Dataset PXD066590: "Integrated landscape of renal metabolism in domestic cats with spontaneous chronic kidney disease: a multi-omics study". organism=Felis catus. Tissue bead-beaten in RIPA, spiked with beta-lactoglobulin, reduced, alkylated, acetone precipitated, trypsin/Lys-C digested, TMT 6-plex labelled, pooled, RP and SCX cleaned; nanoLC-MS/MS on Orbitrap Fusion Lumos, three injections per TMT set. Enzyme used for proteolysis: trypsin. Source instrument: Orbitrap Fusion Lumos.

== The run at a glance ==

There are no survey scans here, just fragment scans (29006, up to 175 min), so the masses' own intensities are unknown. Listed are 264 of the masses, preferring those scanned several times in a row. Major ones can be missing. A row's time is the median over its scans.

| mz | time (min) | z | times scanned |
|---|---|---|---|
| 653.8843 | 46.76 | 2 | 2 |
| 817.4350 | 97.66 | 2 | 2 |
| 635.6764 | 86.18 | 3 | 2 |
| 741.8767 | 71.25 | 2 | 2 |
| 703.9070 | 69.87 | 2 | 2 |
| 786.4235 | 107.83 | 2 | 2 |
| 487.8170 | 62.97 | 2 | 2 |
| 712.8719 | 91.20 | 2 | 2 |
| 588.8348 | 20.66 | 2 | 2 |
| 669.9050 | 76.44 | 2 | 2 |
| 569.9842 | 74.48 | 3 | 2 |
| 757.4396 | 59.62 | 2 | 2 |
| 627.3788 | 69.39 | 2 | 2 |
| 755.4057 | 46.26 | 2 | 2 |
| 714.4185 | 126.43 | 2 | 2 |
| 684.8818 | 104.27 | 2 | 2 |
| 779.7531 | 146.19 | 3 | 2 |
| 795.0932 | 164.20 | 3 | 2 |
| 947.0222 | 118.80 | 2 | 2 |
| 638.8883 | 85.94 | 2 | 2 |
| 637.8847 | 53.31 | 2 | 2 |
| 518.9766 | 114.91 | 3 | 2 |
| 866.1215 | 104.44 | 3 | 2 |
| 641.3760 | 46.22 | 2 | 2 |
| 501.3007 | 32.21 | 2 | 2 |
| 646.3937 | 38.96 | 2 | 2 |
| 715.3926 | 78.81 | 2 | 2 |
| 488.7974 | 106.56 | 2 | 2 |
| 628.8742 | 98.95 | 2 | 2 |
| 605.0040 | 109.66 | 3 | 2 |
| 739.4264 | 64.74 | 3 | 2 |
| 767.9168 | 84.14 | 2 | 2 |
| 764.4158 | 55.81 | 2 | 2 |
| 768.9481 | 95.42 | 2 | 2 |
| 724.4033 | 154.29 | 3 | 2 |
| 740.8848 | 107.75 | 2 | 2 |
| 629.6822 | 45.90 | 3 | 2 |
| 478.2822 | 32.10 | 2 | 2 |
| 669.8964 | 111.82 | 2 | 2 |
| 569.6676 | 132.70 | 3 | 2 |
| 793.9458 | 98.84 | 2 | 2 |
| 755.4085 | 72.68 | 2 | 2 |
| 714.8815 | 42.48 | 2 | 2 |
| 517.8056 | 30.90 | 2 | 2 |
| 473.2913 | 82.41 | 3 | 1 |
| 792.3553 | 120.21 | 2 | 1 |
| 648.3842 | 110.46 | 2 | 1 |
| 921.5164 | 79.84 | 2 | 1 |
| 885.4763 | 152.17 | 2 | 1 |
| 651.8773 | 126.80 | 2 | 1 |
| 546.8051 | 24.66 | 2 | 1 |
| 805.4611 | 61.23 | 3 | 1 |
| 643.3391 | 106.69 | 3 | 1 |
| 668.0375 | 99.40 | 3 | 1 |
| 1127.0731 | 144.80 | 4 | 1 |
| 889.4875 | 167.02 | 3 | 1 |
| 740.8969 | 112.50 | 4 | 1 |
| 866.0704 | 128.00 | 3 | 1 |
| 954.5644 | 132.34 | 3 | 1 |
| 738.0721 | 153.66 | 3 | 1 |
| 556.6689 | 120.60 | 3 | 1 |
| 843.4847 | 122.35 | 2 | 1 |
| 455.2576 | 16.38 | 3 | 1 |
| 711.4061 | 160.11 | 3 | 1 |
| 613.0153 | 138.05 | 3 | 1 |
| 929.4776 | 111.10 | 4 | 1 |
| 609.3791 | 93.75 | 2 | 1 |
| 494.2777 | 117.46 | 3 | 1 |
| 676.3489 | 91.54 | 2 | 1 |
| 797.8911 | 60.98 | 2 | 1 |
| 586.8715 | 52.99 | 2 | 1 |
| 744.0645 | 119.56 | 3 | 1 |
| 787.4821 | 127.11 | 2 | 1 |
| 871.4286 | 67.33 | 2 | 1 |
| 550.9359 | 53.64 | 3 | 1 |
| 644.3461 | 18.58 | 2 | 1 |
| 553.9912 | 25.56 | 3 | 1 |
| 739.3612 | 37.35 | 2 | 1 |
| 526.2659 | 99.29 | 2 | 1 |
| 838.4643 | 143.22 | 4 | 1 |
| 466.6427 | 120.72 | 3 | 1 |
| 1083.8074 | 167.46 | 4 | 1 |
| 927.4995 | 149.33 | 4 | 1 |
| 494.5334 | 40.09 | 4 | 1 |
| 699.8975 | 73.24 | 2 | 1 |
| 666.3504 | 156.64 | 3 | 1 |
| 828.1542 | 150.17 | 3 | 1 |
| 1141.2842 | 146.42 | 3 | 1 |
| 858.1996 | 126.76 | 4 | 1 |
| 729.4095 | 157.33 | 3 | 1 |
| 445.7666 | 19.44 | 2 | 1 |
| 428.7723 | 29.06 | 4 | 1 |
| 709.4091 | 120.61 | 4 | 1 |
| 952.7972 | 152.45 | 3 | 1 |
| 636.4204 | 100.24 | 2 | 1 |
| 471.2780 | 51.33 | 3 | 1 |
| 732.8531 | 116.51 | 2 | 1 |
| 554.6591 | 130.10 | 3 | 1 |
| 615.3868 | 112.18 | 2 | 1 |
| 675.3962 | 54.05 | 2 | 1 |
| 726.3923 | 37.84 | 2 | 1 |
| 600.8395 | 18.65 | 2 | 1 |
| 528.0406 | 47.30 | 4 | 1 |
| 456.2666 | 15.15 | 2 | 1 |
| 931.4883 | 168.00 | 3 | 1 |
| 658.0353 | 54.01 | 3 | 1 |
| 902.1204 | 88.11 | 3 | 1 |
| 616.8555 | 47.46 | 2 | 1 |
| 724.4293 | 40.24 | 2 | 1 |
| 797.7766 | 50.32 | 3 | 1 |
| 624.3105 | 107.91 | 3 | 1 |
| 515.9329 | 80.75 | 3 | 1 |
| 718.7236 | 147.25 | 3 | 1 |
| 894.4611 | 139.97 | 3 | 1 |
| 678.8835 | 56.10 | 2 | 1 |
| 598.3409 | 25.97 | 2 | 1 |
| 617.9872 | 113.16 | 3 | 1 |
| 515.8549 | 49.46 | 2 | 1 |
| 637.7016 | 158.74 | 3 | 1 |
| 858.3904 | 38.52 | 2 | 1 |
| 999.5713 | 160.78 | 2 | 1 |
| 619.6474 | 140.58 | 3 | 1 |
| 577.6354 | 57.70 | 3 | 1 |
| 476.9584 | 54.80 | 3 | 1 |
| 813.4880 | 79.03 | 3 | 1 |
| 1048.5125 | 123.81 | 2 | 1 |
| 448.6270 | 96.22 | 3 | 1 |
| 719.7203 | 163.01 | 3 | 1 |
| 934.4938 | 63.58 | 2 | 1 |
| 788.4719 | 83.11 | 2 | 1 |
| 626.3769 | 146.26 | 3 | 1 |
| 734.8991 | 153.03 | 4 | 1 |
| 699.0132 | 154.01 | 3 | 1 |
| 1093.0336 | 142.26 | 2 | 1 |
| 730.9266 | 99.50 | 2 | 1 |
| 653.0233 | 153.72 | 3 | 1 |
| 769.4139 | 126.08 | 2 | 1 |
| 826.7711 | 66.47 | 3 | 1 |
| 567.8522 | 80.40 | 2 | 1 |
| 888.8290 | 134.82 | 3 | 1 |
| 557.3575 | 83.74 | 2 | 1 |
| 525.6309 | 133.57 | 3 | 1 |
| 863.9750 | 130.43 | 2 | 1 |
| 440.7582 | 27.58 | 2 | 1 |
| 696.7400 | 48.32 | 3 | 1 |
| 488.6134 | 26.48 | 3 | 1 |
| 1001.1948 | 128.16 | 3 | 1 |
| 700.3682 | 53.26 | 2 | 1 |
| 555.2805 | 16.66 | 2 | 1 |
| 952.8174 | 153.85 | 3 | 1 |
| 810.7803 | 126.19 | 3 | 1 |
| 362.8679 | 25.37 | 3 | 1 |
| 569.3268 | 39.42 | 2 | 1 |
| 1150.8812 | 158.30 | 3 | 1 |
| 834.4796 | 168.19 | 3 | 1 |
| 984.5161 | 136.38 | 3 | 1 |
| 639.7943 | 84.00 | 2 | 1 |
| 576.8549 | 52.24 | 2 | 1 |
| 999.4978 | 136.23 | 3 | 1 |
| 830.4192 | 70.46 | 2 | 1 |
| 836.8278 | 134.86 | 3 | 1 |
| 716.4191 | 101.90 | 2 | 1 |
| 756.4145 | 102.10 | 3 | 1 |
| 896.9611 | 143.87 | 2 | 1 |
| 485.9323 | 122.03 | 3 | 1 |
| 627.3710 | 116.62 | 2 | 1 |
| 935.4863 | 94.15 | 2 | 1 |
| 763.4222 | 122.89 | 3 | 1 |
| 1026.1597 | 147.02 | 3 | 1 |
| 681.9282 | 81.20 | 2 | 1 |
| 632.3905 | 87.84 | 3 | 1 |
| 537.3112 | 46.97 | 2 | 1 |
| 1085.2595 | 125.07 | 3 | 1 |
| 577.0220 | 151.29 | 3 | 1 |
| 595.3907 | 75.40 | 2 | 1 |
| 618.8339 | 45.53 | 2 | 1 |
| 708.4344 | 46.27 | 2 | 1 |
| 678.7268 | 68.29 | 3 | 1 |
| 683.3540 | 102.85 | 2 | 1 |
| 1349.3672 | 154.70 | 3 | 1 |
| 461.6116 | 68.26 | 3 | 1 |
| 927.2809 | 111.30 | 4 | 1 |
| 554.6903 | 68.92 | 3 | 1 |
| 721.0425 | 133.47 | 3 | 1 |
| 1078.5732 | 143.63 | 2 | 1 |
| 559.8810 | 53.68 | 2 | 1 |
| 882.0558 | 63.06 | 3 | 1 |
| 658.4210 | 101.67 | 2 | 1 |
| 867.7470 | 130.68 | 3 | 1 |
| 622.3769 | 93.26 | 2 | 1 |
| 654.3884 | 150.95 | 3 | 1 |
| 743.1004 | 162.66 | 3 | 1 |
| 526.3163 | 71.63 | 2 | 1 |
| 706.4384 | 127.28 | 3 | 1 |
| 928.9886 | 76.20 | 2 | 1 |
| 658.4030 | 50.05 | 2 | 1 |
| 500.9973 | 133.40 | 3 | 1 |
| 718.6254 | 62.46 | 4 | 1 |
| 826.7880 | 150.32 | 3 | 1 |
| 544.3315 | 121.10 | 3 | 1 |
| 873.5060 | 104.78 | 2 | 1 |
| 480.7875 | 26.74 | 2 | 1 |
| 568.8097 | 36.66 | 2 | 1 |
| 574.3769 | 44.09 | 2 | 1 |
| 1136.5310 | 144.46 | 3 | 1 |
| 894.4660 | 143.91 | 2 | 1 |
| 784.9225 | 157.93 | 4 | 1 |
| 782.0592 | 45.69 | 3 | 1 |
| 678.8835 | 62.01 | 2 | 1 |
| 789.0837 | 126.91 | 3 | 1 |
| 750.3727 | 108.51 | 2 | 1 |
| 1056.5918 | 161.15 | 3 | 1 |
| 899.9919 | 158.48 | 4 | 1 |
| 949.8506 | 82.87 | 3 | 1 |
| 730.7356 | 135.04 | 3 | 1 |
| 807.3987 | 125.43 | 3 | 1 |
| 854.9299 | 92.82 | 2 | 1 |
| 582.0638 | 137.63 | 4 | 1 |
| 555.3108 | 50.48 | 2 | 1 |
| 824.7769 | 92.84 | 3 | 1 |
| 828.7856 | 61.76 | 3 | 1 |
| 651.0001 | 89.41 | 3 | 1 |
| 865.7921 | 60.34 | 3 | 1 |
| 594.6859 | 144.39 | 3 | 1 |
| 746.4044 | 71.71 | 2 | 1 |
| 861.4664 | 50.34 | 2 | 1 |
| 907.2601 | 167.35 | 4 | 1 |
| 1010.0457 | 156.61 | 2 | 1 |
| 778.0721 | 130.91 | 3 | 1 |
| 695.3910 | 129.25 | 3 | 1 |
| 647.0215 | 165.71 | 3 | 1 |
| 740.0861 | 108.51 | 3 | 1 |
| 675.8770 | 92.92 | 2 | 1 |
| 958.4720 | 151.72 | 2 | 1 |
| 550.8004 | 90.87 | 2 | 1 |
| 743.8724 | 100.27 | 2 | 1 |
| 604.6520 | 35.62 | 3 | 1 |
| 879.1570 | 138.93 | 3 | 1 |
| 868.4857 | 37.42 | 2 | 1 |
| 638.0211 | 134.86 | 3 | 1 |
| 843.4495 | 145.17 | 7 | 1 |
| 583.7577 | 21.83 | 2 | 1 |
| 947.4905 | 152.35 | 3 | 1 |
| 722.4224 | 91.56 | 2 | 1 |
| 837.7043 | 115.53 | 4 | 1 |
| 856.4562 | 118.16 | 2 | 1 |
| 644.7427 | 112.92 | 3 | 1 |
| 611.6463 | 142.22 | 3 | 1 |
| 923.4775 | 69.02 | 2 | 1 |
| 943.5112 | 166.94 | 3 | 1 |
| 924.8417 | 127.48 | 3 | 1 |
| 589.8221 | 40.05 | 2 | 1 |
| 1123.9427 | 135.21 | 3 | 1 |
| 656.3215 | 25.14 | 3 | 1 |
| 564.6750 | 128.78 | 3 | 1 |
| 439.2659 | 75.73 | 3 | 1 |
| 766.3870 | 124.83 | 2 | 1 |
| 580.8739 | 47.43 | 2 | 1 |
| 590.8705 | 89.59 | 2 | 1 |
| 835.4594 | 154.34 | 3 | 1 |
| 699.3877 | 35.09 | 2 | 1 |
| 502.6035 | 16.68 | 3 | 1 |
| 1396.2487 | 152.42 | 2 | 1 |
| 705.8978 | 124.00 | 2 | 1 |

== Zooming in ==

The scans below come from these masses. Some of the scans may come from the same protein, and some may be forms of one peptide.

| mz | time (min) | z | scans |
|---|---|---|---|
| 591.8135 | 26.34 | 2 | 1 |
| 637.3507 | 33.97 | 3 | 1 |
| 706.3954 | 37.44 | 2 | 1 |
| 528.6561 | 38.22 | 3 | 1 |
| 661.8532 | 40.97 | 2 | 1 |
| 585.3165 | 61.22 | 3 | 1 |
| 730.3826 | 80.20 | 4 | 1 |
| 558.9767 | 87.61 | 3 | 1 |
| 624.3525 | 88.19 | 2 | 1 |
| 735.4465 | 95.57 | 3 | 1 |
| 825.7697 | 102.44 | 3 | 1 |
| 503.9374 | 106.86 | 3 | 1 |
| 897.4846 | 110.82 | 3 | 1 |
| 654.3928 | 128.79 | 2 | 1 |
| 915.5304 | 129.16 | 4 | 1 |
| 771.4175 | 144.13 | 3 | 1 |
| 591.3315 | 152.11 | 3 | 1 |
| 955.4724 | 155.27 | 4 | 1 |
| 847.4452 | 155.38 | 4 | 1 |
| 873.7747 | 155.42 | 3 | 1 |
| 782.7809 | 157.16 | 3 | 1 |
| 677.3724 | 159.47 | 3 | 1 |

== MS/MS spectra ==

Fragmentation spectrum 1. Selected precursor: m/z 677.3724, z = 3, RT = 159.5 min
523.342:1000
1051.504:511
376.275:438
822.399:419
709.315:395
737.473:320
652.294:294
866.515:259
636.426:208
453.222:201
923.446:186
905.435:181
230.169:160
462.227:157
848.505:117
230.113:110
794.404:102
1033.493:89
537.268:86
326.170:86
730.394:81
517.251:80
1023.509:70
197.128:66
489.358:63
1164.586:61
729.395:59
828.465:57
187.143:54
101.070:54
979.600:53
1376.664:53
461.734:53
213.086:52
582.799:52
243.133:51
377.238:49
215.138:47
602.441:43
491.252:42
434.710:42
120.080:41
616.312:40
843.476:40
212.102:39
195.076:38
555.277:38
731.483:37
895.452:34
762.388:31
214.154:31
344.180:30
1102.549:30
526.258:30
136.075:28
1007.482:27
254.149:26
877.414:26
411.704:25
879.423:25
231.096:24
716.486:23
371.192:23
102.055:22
Putative peptide: [+229.1629]-FC[+57.0215]N[+0.9840]GLTQIETLFK[+229.1629] (confidence 0.99)
Protein: Creatine kinase B-type (CKB, A0ABI7XBY7)
Peak annotations: immonium Q = 101.070, immonium E = 102.055, immonium F = 120.080, internal LT-CO = 187.143, internal LT-H2O = 197.128, internal TQ-H2O = 212.102, internal ET-H2O = 213.086, internal LT = 215.138, internal TQ = 230.113, tag ion = 230.169, internal ET = 231.096, internal IE = 243.133, internal IET-H2O = 326.170, internal IET = 344.180, internal QIE = 371.192, y1 = 376.275, b1 = 377.238, internal ETLF = 491.252, y2 = 523.342, b2 = 537.268, y3 = 636.426, b3 = 652.294, b4 = 709.315, y4 = 737.473, a5 = 794.404, b5 = 822.399, y5-H2O = 848.505, y5 = 866.515, a6 = 895.452, b6-H2O = 905.435, b6 = 923.446, y6 = 979.600, a7 = 1023.509, b7-H2O = 1033.493, b7 = 1051.504, b8 = 1164.586, b10-H2O = 1376.664

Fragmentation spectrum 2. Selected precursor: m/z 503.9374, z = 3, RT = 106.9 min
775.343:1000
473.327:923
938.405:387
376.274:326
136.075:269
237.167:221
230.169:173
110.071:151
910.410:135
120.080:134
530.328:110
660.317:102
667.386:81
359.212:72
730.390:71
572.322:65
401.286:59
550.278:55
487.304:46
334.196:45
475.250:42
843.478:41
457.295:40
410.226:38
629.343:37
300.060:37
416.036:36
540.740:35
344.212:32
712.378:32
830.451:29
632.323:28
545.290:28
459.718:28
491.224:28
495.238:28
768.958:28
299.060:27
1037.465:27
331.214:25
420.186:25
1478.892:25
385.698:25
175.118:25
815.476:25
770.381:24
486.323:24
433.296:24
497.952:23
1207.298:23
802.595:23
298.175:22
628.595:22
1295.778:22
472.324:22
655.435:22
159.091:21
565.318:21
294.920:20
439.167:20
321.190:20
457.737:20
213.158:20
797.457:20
Putative peptide: unidentified

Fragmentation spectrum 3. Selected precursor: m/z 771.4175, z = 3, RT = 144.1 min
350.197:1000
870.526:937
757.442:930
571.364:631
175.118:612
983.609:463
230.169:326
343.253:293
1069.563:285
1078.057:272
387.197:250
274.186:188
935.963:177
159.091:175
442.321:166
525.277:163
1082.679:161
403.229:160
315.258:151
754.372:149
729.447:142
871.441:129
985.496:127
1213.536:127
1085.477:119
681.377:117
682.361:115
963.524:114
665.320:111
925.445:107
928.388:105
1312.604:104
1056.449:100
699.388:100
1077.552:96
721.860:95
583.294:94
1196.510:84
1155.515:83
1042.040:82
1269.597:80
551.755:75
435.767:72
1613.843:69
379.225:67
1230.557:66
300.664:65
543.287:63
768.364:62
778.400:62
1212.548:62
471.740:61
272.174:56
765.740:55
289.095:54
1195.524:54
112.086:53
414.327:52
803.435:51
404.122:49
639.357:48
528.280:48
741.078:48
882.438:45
Putative peptide: [+229.1629]-LVEWIIVQC[+57.0215]GADVGRPDR (confidence 0.99)
Protein: Transgelin (TAGLN, A0ABI8ADB1)
Peak annotations: immonium R-NH3 = 112.086, immonium W = 159.091, y1 = 175.118, tag ion = 230.169, internal QC[+57.0215] = 289.095, y5++ = 300.664, a1 = 315.258, b1 = 343.253, y6++ = 350.197, y3 = 387.197, internal C[+57.0215]GAD = 404.122, a2 = 414.327, b2 = 442.321, y9++ = 471.740, internal VEWI = 528.280, y10++ = 551.755, b3 = 571.364, y5-NH3 = 583.294, y12++ = 665.320, y6-H2O = 681.377, y6-NH3 = 682.361, y6 = 699.388, y13++ = 721.860, a4 = 729.447, b4 = 757.442, precursor-NH3+++ = 765.740, y14++ = 778.400, b5 = 870.526, y15++ = 871.441, y9-NH3 = 925.445, y16++ = 935.963, b15++ = 963.524, b6 = 983.609, y17++ = 985.496, b17++ = 1069.563, b7 = 1082.679, y10-NH3 = 1085.477, y11-H2O = 1212.548, y11-NH3 = 1213.536, y11 = 1230.557, y12-NH3 = 1312.604, b12 = 1613.843

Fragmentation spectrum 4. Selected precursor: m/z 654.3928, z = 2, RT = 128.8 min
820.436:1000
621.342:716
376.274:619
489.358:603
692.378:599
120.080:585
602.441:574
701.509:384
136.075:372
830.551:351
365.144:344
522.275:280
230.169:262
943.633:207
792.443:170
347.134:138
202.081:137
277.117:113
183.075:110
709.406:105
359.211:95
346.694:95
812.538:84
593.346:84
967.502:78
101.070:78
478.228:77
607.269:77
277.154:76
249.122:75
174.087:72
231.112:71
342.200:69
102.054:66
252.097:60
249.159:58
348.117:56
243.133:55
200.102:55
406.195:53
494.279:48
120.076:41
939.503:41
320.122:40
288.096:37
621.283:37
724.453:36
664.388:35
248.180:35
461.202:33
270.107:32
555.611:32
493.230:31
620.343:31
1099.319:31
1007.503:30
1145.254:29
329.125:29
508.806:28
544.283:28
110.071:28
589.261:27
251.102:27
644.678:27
Putative peptide: no peptide assigned

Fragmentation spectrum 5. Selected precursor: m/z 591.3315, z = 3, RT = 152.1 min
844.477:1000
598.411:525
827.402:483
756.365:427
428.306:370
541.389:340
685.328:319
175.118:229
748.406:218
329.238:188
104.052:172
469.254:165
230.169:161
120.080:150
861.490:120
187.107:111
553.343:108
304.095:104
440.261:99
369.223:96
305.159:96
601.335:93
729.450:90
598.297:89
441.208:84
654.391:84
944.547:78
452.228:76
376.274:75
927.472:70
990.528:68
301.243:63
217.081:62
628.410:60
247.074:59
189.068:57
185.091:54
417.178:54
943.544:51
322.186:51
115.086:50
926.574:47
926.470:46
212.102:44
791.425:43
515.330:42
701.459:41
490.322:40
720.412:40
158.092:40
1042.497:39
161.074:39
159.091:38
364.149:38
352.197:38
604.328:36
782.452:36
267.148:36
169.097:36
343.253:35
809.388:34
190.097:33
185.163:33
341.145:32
Putative peptide: [+229.1629]-IEEFLEQTLAPPR (confidence 0.99)
Protein: CLIC N-terminal domain-containing protein (CLIC2, A0ABI7VSX9)
Peak annotations: immonium F = 120.080, y1-NH3 = 158.092, y1 = 175.118, tag ion = 230.169, b1 = 343.253, y3-NH3 = 352.197, y3 = 369.223, y4 = 440.261, y5 = 553.343, b3 = 601.335, y6 = 654.391, a4 = 720.412, b4 = 748.406, y7 = 782.452, b5 = 861.490, b6 = 990.528

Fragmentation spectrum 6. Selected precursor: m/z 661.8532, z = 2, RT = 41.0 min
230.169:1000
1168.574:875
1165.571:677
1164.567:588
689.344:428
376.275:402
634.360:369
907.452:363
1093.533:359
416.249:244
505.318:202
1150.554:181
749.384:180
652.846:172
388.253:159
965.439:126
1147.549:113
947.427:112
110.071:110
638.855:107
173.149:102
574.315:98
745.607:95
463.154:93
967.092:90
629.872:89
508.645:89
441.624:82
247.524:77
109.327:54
Putative peptide: [+229.1629]-WGTDEEK[+229.1629] (confidence 0.99)
Protein: Annexin (ANXA5, A0ABI7XV86)
Peak annotations: tag ion = 230.169, y1 = 376.275, a1 = 388.253, b1 = 416.249, y2 = 505.318, b3 = 574.315, y3 = 634.360, precursor-H2O++ = 652.846, b4 = 689.344, y4 = 749.384, y6 = 907.452, b6 = 947.427

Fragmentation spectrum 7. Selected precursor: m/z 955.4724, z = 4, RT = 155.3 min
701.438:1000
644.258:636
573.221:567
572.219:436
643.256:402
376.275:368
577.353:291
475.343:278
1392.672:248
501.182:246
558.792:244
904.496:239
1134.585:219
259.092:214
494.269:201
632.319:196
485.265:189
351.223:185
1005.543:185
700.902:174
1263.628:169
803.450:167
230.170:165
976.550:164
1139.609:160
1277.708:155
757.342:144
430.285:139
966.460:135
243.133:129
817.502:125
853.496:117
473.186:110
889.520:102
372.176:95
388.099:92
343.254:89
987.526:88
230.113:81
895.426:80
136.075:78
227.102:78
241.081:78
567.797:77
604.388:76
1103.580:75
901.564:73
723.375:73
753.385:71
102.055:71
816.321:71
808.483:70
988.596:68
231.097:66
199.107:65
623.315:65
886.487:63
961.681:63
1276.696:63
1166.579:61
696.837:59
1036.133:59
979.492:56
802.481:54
Putative peptide: [+229.1629]-ISFPETTEEELEEIASENSDSIYSSTPEVK[+229.1629] (confidence 0.99)
Protein: Serine-threonine kinase receptor-associated protein (STRAP, A0ABI7Z2K7)
Peak annotations: immonium E = 102.055, immonium Y = 136.075, internal TP = 199.107, internal PE = 227.102, tag ion = 230.170, internal ET = 231.097, internal EE-H2O = 241.081, internal EL = 243.133, internal EE = 259.092, b1 = 343.254, y4++ = 351.223, internal EEL = 372.176, y1 = 376.275, b2 = 430.285, y2 = 475.343, b3 = 577.353, y3 = 604.388, y4 = 701.438, y5 = 802.481, b5 = 803.450, b6-H2O = 886.487, y6 = 889.520, b6 = 904.496, y7 = 976.550, b7-H2O = 987.526, b7 = 1005.543, b8 = 1134.585, y8 = 1139.609, b9 = 1263.628, b10 = 1392.672

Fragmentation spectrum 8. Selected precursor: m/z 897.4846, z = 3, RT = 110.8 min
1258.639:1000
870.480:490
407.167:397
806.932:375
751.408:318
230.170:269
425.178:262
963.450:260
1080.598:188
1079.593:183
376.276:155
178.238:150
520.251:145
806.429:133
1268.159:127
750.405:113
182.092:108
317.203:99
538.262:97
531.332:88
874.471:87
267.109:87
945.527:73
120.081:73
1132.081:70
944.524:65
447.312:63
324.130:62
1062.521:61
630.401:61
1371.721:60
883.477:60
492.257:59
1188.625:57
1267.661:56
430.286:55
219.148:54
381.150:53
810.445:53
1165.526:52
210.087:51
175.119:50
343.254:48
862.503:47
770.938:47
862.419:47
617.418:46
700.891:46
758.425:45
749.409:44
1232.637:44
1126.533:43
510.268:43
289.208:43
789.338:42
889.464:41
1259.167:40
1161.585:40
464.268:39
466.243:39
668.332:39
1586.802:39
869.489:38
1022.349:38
Putative peptide: [+229.1629]-SITVAQDEGIRPN[+0.9840]TTMEGLAK[+229.1629] (confidence 0.80); else something else (confidence 0.20)
Protein: Acetyl-CoA acyltransferase 1 (ACAA1, A0ABI7WP67), if the peptide is right
Peak annotations: tag ion = 230.170, a1 = 289.208, b1 = 317.203, y1 = 376.276, b2 = 430.286, y2 = 447.312, b3 = 531.332, y4 = 617.418, b4 = 630.401, b13++ = 806.429, b7 = 944.524, b7 M+1 = 945.527, y8 = 1079.593, y8 M+1 = 1080.598

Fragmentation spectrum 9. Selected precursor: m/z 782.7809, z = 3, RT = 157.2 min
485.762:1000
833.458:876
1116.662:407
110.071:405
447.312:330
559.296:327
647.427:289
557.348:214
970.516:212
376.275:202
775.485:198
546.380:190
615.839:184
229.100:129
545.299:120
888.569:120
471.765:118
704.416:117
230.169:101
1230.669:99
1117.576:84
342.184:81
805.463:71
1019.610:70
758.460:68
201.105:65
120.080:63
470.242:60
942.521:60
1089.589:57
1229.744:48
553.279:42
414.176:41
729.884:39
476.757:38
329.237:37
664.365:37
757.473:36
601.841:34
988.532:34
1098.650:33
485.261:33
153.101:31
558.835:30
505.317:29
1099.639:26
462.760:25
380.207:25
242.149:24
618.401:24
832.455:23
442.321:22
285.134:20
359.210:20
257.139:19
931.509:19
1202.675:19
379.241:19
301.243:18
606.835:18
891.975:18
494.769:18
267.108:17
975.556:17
Putative peptide: [+229.1629]-VLDFEHFLPMLQTVAK[+229.1629] (confidence 0.99)
Protein: EF-hand domain-containing protein (MYL6B, A0ABI7ZUK0)
Peak annotations: immonium H = 110.071, immonium F = 120.080, internal PM-CO = 201.105, internal PM = 229.100, tag ion = 230.169, internal LQ = 242.149, internal HF-CO = 257.139, internal EH = 267.108, internal HF = 285.134, a1 = 301.243, b1 = 329.237, internal LPM = 342.184, y1 = 376.275, y5-H2O++ = 379.241, internal FEH = 414.176, b2 = 442.321, y2 = 447.312, internal PMLQ = 470.242, b6-H2O++ = 476.757, b6++ = 485.762, y3 = 546.380, b3 = 557.348, y8++ = 558.835, b7++ = 559.296, b8-H2O++ = 606.835, b8++ = 615.839, y4 = 647.427, b9++ = 664.365, b4 = 704.416, b10++ = 729.884, y5-H2O = 757.473, y5-NH3 = 758.460, y5 = 775.485, a5 = 805.463, b5 = 833.458, y6 = 888.569, b13-H2O++ = 891.975, a6 = 942.521, b6 = 970.516, y7 = 1019.610, a7 = 1089.589, y8-H2O = 1098.650, y8-NH3 = 1099.639, y8 = 1116.662, b7 = 1117.576, a8 = 1202.675, y9 = 1229.744, b8 = 1230.669
Probable co-eluting peptide: [+229.1629]-EM[+15.9949]LQALGLASIDELIEK[+229.1629], charge 3, m/z 783.11; its peaks: y2 = 505.317, y3 = 618.401, b6 = 931.509, y6 = 975.556, b7 = 988.532

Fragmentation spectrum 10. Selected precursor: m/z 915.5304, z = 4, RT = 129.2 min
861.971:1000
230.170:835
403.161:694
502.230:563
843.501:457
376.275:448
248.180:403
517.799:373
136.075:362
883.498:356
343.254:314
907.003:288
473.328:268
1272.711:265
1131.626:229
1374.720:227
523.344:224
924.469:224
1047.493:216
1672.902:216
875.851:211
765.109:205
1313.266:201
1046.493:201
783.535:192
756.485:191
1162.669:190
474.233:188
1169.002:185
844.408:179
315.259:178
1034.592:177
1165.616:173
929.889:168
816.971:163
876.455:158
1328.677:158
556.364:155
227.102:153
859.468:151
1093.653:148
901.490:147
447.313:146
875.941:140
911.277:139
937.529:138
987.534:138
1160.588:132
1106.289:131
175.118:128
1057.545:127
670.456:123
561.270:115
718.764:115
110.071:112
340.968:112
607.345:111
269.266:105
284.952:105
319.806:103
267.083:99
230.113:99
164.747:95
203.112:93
Putative peptide: [+229.1629]-LVNSLYPDGSK[+229.1629]PVK[+229.1629]VPENPPSMVFK[+229.1629] (confidence 0.90)
Protein: Transgelin (TAGLN, A0ABI8ADB1)
Peak annotations: immonium Y = 136.075, tag ion = 230.170, a1 = 315.259, b1 = 343.254, y1 = 376.275, y7++ = 517.799, y2 = 523.344, b3 = 556.364, b5 = 756.485, b11++ = 816.971, y17+++ = 843.501, b18+++ = 875.851, precursor-NH3++++ = 911.277, y6 = 937.529, y7 = 1034.592, b14++ = 1093.653, y24+++ = 1106.289, b8 = 1131.626, b18++ = 1313.266, y10 = 1374.720

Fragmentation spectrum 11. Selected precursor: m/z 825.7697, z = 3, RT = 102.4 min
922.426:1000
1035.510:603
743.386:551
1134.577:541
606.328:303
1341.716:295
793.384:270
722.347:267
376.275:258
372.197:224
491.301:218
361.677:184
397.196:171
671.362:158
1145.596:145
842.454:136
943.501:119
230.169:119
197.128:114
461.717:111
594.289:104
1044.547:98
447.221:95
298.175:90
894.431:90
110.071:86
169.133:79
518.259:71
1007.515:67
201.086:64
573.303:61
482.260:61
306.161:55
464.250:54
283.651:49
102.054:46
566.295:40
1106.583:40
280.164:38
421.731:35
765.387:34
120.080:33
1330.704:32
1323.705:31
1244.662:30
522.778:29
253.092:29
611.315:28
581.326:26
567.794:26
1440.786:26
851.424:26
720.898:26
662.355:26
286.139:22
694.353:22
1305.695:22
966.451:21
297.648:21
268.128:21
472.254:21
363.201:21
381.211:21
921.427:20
Putative peptide: [+229.1629]-GC[+57.0215]FQAEIVPVTTTVHDDK[+229.1629] (confidence 0.99)
Protein: Acetyl-CoA acyltransferase 1 (ACAA1, A0ABI7WP67)
Peak annotations: immonium E = 102.054, immonium H = 110.071, immonium F = 120.080, internal VP-CO = 169.133, internal VP = 197.128, internal AE = 201.086, tag ion = 230.169, internal HD = 253.092, internal PVT-H2O = 280.164, internal PVT = 298.175, y4++ = 372.197, y1 = 376.275, y5++ = 421.731, b2 = 447.221, y6++ = 472.254, y2 = 491.301, y7++ = 522.778, a3 = 566.295, y8++ = 573.303, b3 = 594.289, y3 = 606.328, y10-H2O++ = 662.355, y10++ = 671.362, a4 = 694.353, y11++ = 720.898, b4 = 722.347, y4 = 743.386, a5 = 765.387, b5 = 793.384, y5 = 842.454, a6 = 894.431, b6 = 922.426, y6 = 943.501, a7 = 1007.515, b7 = 1035.510, y7 = 1044.547, a8 = 1106.583, b8 = 1134.577, y8 = 1145.596, y9 = 1244.662, y10-H2O = 1323.705, b10 = 1330.704, y10 = 1341.716, y11 = 1440.786

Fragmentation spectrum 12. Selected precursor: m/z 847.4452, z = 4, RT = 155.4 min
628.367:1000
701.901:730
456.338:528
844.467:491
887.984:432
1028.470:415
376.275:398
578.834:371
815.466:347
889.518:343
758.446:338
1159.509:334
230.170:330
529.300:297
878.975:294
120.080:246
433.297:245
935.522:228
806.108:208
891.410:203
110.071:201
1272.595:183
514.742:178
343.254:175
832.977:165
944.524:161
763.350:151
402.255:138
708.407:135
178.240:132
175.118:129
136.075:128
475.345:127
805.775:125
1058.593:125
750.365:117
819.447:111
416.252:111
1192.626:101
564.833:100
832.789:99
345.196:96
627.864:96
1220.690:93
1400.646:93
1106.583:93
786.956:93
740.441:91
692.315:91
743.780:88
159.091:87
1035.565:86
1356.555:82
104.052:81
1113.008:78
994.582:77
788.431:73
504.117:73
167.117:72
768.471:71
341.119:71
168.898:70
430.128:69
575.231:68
Putative peptide: [+229.1629]-DK[+229.1629]EPEVVFIGDSLVQLMHQC[+57.0215]EIWR (confidence 0.99)
Protein: Platelet-activating factor acetylhydrolase IB subunit alpha1 (SDF2L1, A0ABI7X7S6)
Peak annotations: immonium M = 104.052, immonium H = 110.071, immonium F = 120.080, immonium W = 159.091, y1 = 175.118, tag ion = 230.170, b1 = 345.196, b3++ = 416.252, y7++ = 514.742, b5++ = 529.300, b6++ = 578.834, b7++ = 628.367, y10-NH3++ = 692.315, b8++ = 701.901, y11++ = 750.365, b9++ = 758.446, y5 = 763.350, b10++ = 786.956, b18+++ = 832.789, b11++ = 844.467, b12-H2O++ = 878.975, b12++ = 887.984, y6 = 891.410, b13-H2O++ = 935.522, b13++ = 944.524, y7 = 1028.470, y8 = 1159.509, y9 = 1272.595, y10 = 1400.646

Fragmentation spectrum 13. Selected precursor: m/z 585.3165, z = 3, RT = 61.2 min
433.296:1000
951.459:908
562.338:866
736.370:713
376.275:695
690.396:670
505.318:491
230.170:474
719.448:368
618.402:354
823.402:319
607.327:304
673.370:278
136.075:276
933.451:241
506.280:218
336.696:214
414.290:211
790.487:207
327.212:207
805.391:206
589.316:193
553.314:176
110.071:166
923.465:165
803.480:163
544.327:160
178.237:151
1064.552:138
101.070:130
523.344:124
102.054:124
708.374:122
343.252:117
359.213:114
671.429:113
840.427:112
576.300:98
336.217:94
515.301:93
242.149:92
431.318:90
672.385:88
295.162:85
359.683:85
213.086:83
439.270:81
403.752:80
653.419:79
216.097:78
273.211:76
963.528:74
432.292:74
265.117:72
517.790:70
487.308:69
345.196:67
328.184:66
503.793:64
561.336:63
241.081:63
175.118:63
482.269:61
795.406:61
Putative peptide: [+229.1629]-EFTESQLQEGK[+229.1629] (confidence 0.99)
Protein: Transgelin (TAGLN, A0ABI8ADB1)
Peak annotations: immonium Q = 101.070, immonium E = 102.054, internal SQ = 216.097, tag ion = 230.170, internal QL = 242.149, y4-H2O++ = 336.696, b1 = 359.213, y1 = 376.275, y2 = 433.296, b2 = 506.280, y3-H2O = 544.327, y3 = 562.338, b3-H2O = 589.316, b3 = 607.327, y4-H2O = 672.385, y4-NH3 = 673.370, y4 = 690.396, a4 = 708.374, b4 = 736.370, a5 = 795.406, y5 = 803.480, b5-H2O = 805.391, b5 = 823.402, a6 = 923.465, b6-H2O = 933.451, b6 = 951.459, b7 = 1064.552

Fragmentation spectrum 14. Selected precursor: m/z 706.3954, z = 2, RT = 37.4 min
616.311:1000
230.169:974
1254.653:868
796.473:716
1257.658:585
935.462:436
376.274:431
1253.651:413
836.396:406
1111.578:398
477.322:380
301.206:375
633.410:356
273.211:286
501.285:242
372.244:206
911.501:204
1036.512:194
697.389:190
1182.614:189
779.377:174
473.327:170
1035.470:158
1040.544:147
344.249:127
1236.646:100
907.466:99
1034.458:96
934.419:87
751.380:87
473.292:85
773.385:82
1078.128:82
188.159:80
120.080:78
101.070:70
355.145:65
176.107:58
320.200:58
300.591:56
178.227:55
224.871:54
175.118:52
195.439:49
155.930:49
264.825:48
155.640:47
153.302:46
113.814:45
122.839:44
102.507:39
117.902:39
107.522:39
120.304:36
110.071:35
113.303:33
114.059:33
Putative peptide: [+229.1629]-AAEDYGVTK[+229.1629] (confidence 0.99)
Protein: Transgelin (TAGLN, A0ABI8ADB1)
Peak annotations: tag ion = 230.169, a1 = 273.211, b1 = 301.206, a2 = 344.249, b2 = 372.244, y1 = 376.274, a3 = 473.292, y2 = 477.322, b3 = 501.285, b4 = 616.311, y4 = 633.410, precursor-H2O++ = 697.389, a5 = 751.380, b5 = 779.377, y5 = 796.473, b6 = 836.396, a7 = 907.466, y6 = 911.501, b7 = 935.462, b8 = 1036.512, y7 = 1040.544, y8 = 1111.578

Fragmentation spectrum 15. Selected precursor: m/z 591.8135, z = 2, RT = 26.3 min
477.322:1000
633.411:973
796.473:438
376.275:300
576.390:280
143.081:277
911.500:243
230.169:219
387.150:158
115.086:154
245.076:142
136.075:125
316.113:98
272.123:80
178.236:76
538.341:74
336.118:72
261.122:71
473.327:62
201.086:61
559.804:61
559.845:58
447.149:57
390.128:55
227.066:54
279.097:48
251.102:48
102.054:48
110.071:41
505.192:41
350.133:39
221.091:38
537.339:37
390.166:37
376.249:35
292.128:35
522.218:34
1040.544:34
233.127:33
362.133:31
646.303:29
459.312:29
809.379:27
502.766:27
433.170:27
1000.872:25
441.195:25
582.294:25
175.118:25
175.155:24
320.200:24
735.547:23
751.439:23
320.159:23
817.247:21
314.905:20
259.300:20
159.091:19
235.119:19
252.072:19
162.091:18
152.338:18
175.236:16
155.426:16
Compared with scan 14, the neutral mass is about 229.16 Da lighter. The peaks in common include scan 14's y1, y2, y4, y5, y6 and y7. Shifted by that mass: that scan's b2 to 143.081, b3 to 272.123, b4 to 387.150.
Putative peptide: AAEDYGVTK[+229.1629] (confidence 0.99)
Protein: Transgelin (TAGLN, A0ABI8ADB1)
Peak annotations: immonium E = 102.054, a2 = 115.086, immonium Y = 136.075, b2 = 143.081, internal AE = 201.086, internal YG = 221.091, internal ED-H2O = 227.066, tag ion = 230.169, internal ED = 245.076, internal DY-CO = 251.102, b3 = 272.123, internal DY = 279.097, internal AED = 316.113, internal YGV = 320.159, internal DYG = 336.118, y1 = 376.275, b4 = 387.150, y2-H2O = 459.312, y2 = 477.322, y3 = 576.390, y4 = 633.411, y5 = 796.473, y6 = 911.500, y7 = 1040.544

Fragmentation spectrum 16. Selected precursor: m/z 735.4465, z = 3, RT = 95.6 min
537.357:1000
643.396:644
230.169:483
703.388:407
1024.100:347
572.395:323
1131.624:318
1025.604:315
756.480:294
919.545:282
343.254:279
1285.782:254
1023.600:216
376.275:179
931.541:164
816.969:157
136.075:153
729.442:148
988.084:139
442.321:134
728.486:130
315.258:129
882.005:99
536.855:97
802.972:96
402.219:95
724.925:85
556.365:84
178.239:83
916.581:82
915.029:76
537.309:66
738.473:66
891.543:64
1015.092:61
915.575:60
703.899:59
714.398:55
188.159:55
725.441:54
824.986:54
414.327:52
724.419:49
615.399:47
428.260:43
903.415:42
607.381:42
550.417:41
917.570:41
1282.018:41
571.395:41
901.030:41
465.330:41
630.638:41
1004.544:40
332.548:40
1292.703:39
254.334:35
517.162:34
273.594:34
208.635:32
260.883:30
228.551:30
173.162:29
Compared with scan 10, the neutral mass is about 1454.77 Da lighter. Recurring here: scan 10's b1, b3, b5, b8, b11++ and y1.
Putative peptide: [+229.1629]-LVNSLYPDGSK[+229.1629]PVK[+229.1629] (confidence 0.99)
Protein: Transgelin (TAGLN, A0ABI8ADB1)
Peak annotations: immonium Y = 136.075, tag ion = 230.169, a1 = 315.258, b1 = 343.254, y1 = 376.275, a2 = 414.327, b2 = 442.321, y4++ = 465.330, y6++ = 537.357, b3 = 556.365, y3 = 572.395, a4 = 615.399, b4 = 643.396, internal PDGSK[+229.1629] = 714.398, y9++ = 724.925, a5 = 728.486, precursor-H2O+++ = 729.442, b5-H2O = 738.473, b5 = 756.480, b11++ = 816.969, y11++ = 824.986, y12++ = 882.005, a6 = 891.543, b13++ = 915.029, b6 = 919.545, y13++ = 931.541, b8 = 1131.624, y8 = 1285.782

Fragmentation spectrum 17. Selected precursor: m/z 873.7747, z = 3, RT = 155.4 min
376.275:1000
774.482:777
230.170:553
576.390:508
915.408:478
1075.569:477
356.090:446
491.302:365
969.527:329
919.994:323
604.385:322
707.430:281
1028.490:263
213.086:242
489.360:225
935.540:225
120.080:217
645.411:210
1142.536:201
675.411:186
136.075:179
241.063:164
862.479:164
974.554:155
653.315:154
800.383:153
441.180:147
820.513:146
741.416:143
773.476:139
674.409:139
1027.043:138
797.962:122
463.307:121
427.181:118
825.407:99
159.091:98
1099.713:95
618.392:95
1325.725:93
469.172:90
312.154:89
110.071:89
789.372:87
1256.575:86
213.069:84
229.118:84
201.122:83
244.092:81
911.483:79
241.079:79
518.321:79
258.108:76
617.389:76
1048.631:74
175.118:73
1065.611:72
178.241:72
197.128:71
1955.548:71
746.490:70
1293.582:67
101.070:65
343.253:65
Putative peptide: [+229.1629]-YMEFDLNNEGEIDLMSLK[+229.1629] (confidence 0.99)
Protein: Allograft inflammatory factor 1 like (AIF1L, A0ABI8APK7)
Peak annotations: immonium F = 120.080, immonium Y = 136.075, tag ion = 230.170, y1 = 376.275, y2 = 489.360, y3 = 576.390, b3 = 653.315, y4 = 707.430, b4 = 800.383, y5 = 820.513, b5 = 915.408, y6 = 935.540, b6 = 1028.490, y7 = 1048.631, b7 = 1142.536, b8 = 1256.575

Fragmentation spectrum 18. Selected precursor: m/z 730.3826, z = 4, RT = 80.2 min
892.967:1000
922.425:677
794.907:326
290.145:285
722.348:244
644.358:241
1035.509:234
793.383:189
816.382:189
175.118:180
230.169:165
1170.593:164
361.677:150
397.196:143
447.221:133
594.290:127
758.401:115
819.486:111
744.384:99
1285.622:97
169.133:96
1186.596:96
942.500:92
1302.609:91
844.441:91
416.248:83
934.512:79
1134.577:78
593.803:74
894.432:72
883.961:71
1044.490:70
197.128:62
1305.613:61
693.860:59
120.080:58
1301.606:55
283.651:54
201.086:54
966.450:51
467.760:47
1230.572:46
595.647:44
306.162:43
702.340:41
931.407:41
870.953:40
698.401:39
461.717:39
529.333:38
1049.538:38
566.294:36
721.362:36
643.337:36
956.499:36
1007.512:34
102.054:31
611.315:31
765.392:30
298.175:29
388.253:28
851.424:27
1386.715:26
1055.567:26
Compared with scan 11, the neutral mass is about 443.21 Da heavier. The peaks in common include scan 11's b2, b3, b4, b5, b6, b7 and b8. Shifted by that mass, divided by the ion's charge: that scan's y1 to 819.486 (y5 here), y2 to 934.512 (y6 here), y3 to 1049.538 (y7 here), y4 to 1186.596 (y8 here), y4++ to 593.803 (y8++ here).
Putative peptide: [+229.1629]-GC[+57.0215]FQAEIVPVTTTVHDDK[+229.1629]GTER (confidence 0.99)
Protein: Acetyl-CoA acyltransferase 1 (ACAA1, A0ABI7WP67)
Peak annotations: immonium E = 102.054, immonium F = 120.080, internal VP-CO = 169.133, y1 = 175.118, internal VP = 197.128, internal AE = 201.086, tag ion = 230.169, internal PVT = 298.175, b2 = 447.221, y6++ = 467.760, a3 = 566.294, y8++ = 593.803, b3 = 594.290, y14+++ = 595.647, y9++ = 643.337, y10++ = 693.860, b4 = 722.348, y11++ = 744.384, a5 = 765.392, b5 = 793.383, y12++ = 794.907, y5 = 819.486, y13++ = 844.441, y14-H2O++ = 883.961, y14++ = 892.967, a6 = 894.432, b6 = 922.425, y6 = 934.512, y15++ = 942.500, a7 = 1007.512, b7 = 1035.509, y7 = 1049.538, b8 = 1134.577, y8 = 1186.596, y10 = 1386.715

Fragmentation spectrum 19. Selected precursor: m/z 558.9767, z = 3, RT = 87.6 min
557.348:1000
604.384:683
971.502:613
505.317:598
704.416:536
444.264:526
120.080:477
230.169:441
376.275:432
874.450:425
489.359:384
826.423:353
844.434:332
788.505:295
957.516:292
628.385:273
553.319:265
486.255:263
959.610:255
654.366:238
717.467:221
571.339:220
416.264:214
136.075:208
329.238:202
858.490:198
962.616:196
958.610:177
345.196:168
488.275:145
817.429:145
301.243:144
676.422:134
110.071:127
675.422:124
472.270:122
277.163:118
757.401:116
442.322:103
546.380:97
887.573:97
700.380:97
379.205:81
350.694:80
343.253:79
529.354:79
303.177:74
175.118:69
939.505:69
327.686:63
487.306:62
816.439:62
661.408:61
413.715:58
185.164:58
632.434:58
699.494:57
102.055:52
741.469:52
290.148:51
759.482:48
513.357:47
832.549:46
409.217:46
Putative peptide: [+229.1629]-DVLFPGYTHLQR (confidence 0.99)
Protein: Argininosuccinate lyase (ASL, A0ABI7XTX6)
Peak annotations: immonium H = 110.071, immonium F = 120.080, immonium Y = 136.075, y1 = 175.118, tag ion = 230.169, y4++ = 277.163, y2 = 303.177, y5++ = 327.686, b1 = 345.196, internal HLQ = 379.205, y6++ = 409.217, y3 = 416.264, b2 = 444.264, y8++ = 486.255, a3 = 529.354, y4 = 553.319, b3 = 557.348, y5 = 654.366, a4 = 676.422, b4 = 704.416, y6 = 817.429, b6 = 858.490, y7 = 874.450, y8 = 971.502

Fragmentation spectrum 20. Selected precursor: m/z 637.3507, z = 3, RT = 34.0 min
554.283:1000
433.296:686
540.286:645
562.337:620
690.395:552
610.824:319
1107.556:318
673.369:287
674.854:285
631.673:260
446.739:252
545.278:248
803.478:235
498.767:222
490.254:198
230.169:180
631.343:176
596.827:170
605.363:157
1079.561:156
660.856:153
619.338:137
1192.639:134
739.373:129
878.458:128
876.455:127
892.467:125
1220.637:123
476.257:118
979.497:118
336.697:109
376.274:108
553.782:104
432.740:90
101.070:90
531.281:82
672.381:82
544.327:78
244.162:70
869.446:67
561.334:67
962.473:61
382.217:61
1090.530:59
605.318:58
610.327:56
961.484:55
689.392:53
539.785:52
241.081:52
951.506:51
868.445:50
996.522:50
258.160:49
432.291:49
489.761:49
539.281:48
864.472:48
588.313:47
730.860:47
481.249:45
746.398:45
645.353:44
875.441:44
Against scan 13, the neutral mass is about 156.10 Da heavier. Recurring here: scan 13's y1, y2, y3, y4 and y5. Shifted by that mass: that scan's b4 to 892.467 (b5 here), b5 to 979.497 (b6 here), b6 to 1107.556 (b7 here), b7 to 1220.637 (b8 here).
Putative peptide: [+229.1629]-REFTESQLQEGK[+229.1629] (confidence 0.99)
Protein: Transgelin (TAGLN, A0ABI8ADB1)
Peak annotations: immonium Q = 101.070, tag ion = 230.169, b2++ = 258.160, y4-H2O++ = 336.697, y1 = 376.274, b4++ = 382.217, y2 = 433.296, b5++ = 446.739, b6-H2O++ = 481.249, b6++ = 490.254, y3-H2O = 544.327, b7-H2O++ = 545.278, b7++ = 554.283, y3 = 562.337, b8++ = 610.824, precursor-H2O+++ = 631.343, precursor-NH3+++ = 631.673, b3-NH3 = 645.353, y4-H2O = 672.381, y4-NH3 = 673.369, b9++ = 674.854, y4 = 690.395, b10-NH3++ = 730.860, b10++ = 739.373, b4-NH3 = 746.398, y5 = 803.478, a5 = 864.472, b5-NH3 = 875.441, b5 = 892.467, a6 = 951.506, b6-H2O = 961.484, b6-NH3 = 962.473, b6 = 979.497, a7 = 1079.561, b7-NH3 = 1090.530, b7 = 1107.556, a8 = 1192.639, b8 = 1220.637

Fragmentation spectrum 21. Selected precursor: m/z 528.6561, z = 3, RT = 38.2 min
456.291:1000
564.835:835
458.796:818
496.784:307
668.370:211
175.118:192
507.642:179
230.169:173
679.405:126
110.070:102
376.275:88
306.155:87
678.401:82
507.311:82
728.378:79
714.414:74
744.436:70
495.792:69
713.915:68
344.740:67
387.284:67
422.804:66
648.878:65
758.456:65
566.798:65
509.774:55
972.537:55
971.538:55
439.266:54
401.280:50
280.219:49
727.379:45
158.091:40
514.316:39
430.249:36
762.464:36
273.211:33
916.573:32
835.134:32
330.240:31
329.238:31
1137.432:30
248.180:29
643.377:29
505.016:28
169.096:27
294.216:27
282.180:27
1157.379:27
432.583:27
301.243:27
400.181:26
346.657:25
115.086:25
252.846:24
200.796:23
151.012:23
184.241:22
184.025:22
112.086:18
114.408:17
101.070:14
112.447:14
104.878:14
Putative peptide: [+229.1629]-K[+229.1629]TLDPDPAIR (confidence 0.99)
Protein: Exportin-2 (CSE1L, A0ABI7ZRW1)
Peak annotations: immonium R-NH3 = 112.086, y1-NH3 = 158.091, internal PA = 169.096, y1 = 175.118, tag ion = 230.169, internal PAI = 282.180, b1++ = 294.216, b2++ = 344.740, b3++ = 401.280, y4-NH3 = 439.266, y4 = 456.291, b4++ = 458.796, b6++ = 564.835, b8++ = 648.878, y6 = 668.370, b4 = 916.573

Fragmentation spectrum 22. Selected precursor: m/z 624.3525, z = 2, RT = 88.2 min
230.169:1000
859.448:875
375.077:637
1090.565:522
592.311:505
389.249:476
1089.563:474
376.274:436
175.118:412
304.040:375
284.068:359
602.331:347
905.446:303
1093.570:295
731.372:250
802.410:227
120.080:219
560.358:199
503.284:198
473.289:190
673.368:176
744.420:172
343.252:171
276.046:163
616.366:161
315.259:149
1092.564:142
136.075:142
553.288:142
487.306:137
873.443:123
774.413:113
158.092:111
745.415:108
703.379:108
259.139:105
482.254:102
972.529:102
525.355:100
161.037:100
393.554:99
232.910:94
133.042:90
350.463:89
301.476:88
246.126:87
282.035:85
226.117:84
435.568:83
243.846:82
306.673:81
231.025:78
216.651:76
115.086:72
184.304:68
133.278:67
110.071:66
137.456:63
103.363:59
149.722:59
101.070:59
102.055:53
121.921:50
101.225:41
Putative peptide: [+229.1629]-LC[+57.0215]IQDITR (confidence 0.99)
Protein: Indoleamine 2,3-dioxygenase 2 (IDO2, A0ABI7ZW71)
Peak annotations: immonium Q = 101.070, immonium C(cam) = 133.042, y1-NH3 = 158.092, y1 = 175.118, tag ion = 230.169, y2-NH3 = 259.139, a1 = 315.259, b1 = 343.252, y3 = 389.249, b2 = 503.284, b3 = 616.366, b4 = 744.420, y6 = 745.415, b5 = 859.448, y7 = 905.446, b6 = 972.529

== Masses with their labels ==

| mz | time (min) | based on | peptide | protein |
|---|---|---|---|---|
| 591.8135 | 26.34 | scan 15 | AAEDYGVTK[+229.1629] | TAGLN |
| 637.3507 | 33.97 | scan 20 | [+229.1629]-REFTESQLQEGK[+229.1629] | TAGLN |
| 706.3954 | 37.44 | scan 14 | [+229.1629]-AAEDYGVTK[+229.1629] | TAGLN |
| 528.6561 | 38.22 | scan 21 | [+229.1629]-K[+229.1629]TLDPDPAIR | CSE1L |
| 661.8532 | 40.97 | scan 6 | [+229.1629]-WGTDEEK[+229.1629] | ANXA5 |
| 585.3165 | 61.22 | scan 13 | [+229.1629]-EFTESQLQEGK[+229.1629] | TAGLN |
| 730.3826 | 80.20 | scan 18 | [+229.1629]-GC[+57.0215]FQAEIVPVTTTVHDDK[+229.1629]GTER | ACAA1 |
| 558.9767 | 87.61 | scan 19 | [+229.1629]-DVLFPGYTHLQR | ASL |
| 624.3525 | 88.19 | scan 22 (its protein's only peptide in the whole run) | [+229.1629]-LC[+57.0215]IQDITR | IDO2 (rests on one peptide) |
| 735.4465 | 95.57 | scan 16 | [+229.1629]-LVNSLYPDGSK[+229.1629]PVK[+229.1629] | TAGLN |
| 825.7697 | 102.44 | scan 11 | [+229.1629]-GC[+57.0215]FQAEIVPVTTTVHDDK[+229.1629] | ACAA1 |
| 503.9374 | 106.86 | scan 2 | unknown | - |
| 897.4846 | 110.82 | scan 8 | [+229.1629]-SITVAQDEGIRPN[+0.9840]TTMEGLAK[+229.1629] (uncertain) | ACAA1, if the peptide is right |
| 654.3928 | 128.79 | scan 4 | unknown | - |
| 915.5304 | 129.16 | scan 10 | [+229.1629]-LVNSLYPDGSK[+229.1629]PVK[+229.1629]VPENPPSMVFK[+229.1629] | TAGLN |
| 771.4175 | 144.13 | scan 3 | [+229.1629]-LVEWIIVQC[+57.0215]GADVGRPDR | TAGLN |
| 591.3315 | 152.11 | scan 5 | [+229.1629]-IEEFLEQTLAPPR | CLIC2 |
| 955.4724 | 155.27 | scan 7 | [+229.1629]-ISFPETTEEELEEIASENSDSIYSSTPEVK[+229.1629] | STRAP |
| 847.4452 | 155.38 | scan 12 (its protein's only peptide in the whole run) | [+229.1629]-DK[+229.1629]EPEVVFIGDSLVQLMHQC[+57.0215]EIWR | SDF2L1 (rests on one peptide) |
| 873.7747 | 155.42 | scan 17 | [+229.1629]-YMEFDLNNEGEIDLMSLK[+229.1629] | AIF1L |
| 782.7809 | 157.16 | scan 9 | [+229.1629]-VLDFEHFLPMLQTVAK[+229.1629] | MYL6B |
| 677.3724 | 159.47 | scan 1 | [+229.1629]-FC[+57.0215]N[+0.9840]GLTQIETLFK[+229.1629] | CKB |

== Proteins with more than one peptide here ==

- Scans 3, 10, 13, 14, 15, 16 and 20: 6 peptides of Transgelin (TAGLN, A0ABI8ADB1). These scans cover residues 59-76, 94-118, 129-137 and 190-201 of its 230 residues.
- Scans 11 and 18: 2 peptides of Acetyl-CoA acyltransferase 1 (ACAA1, A0ABI7WP67). These scans cover residues 219-240 of its 426 residues. Scan 8 may belong here too.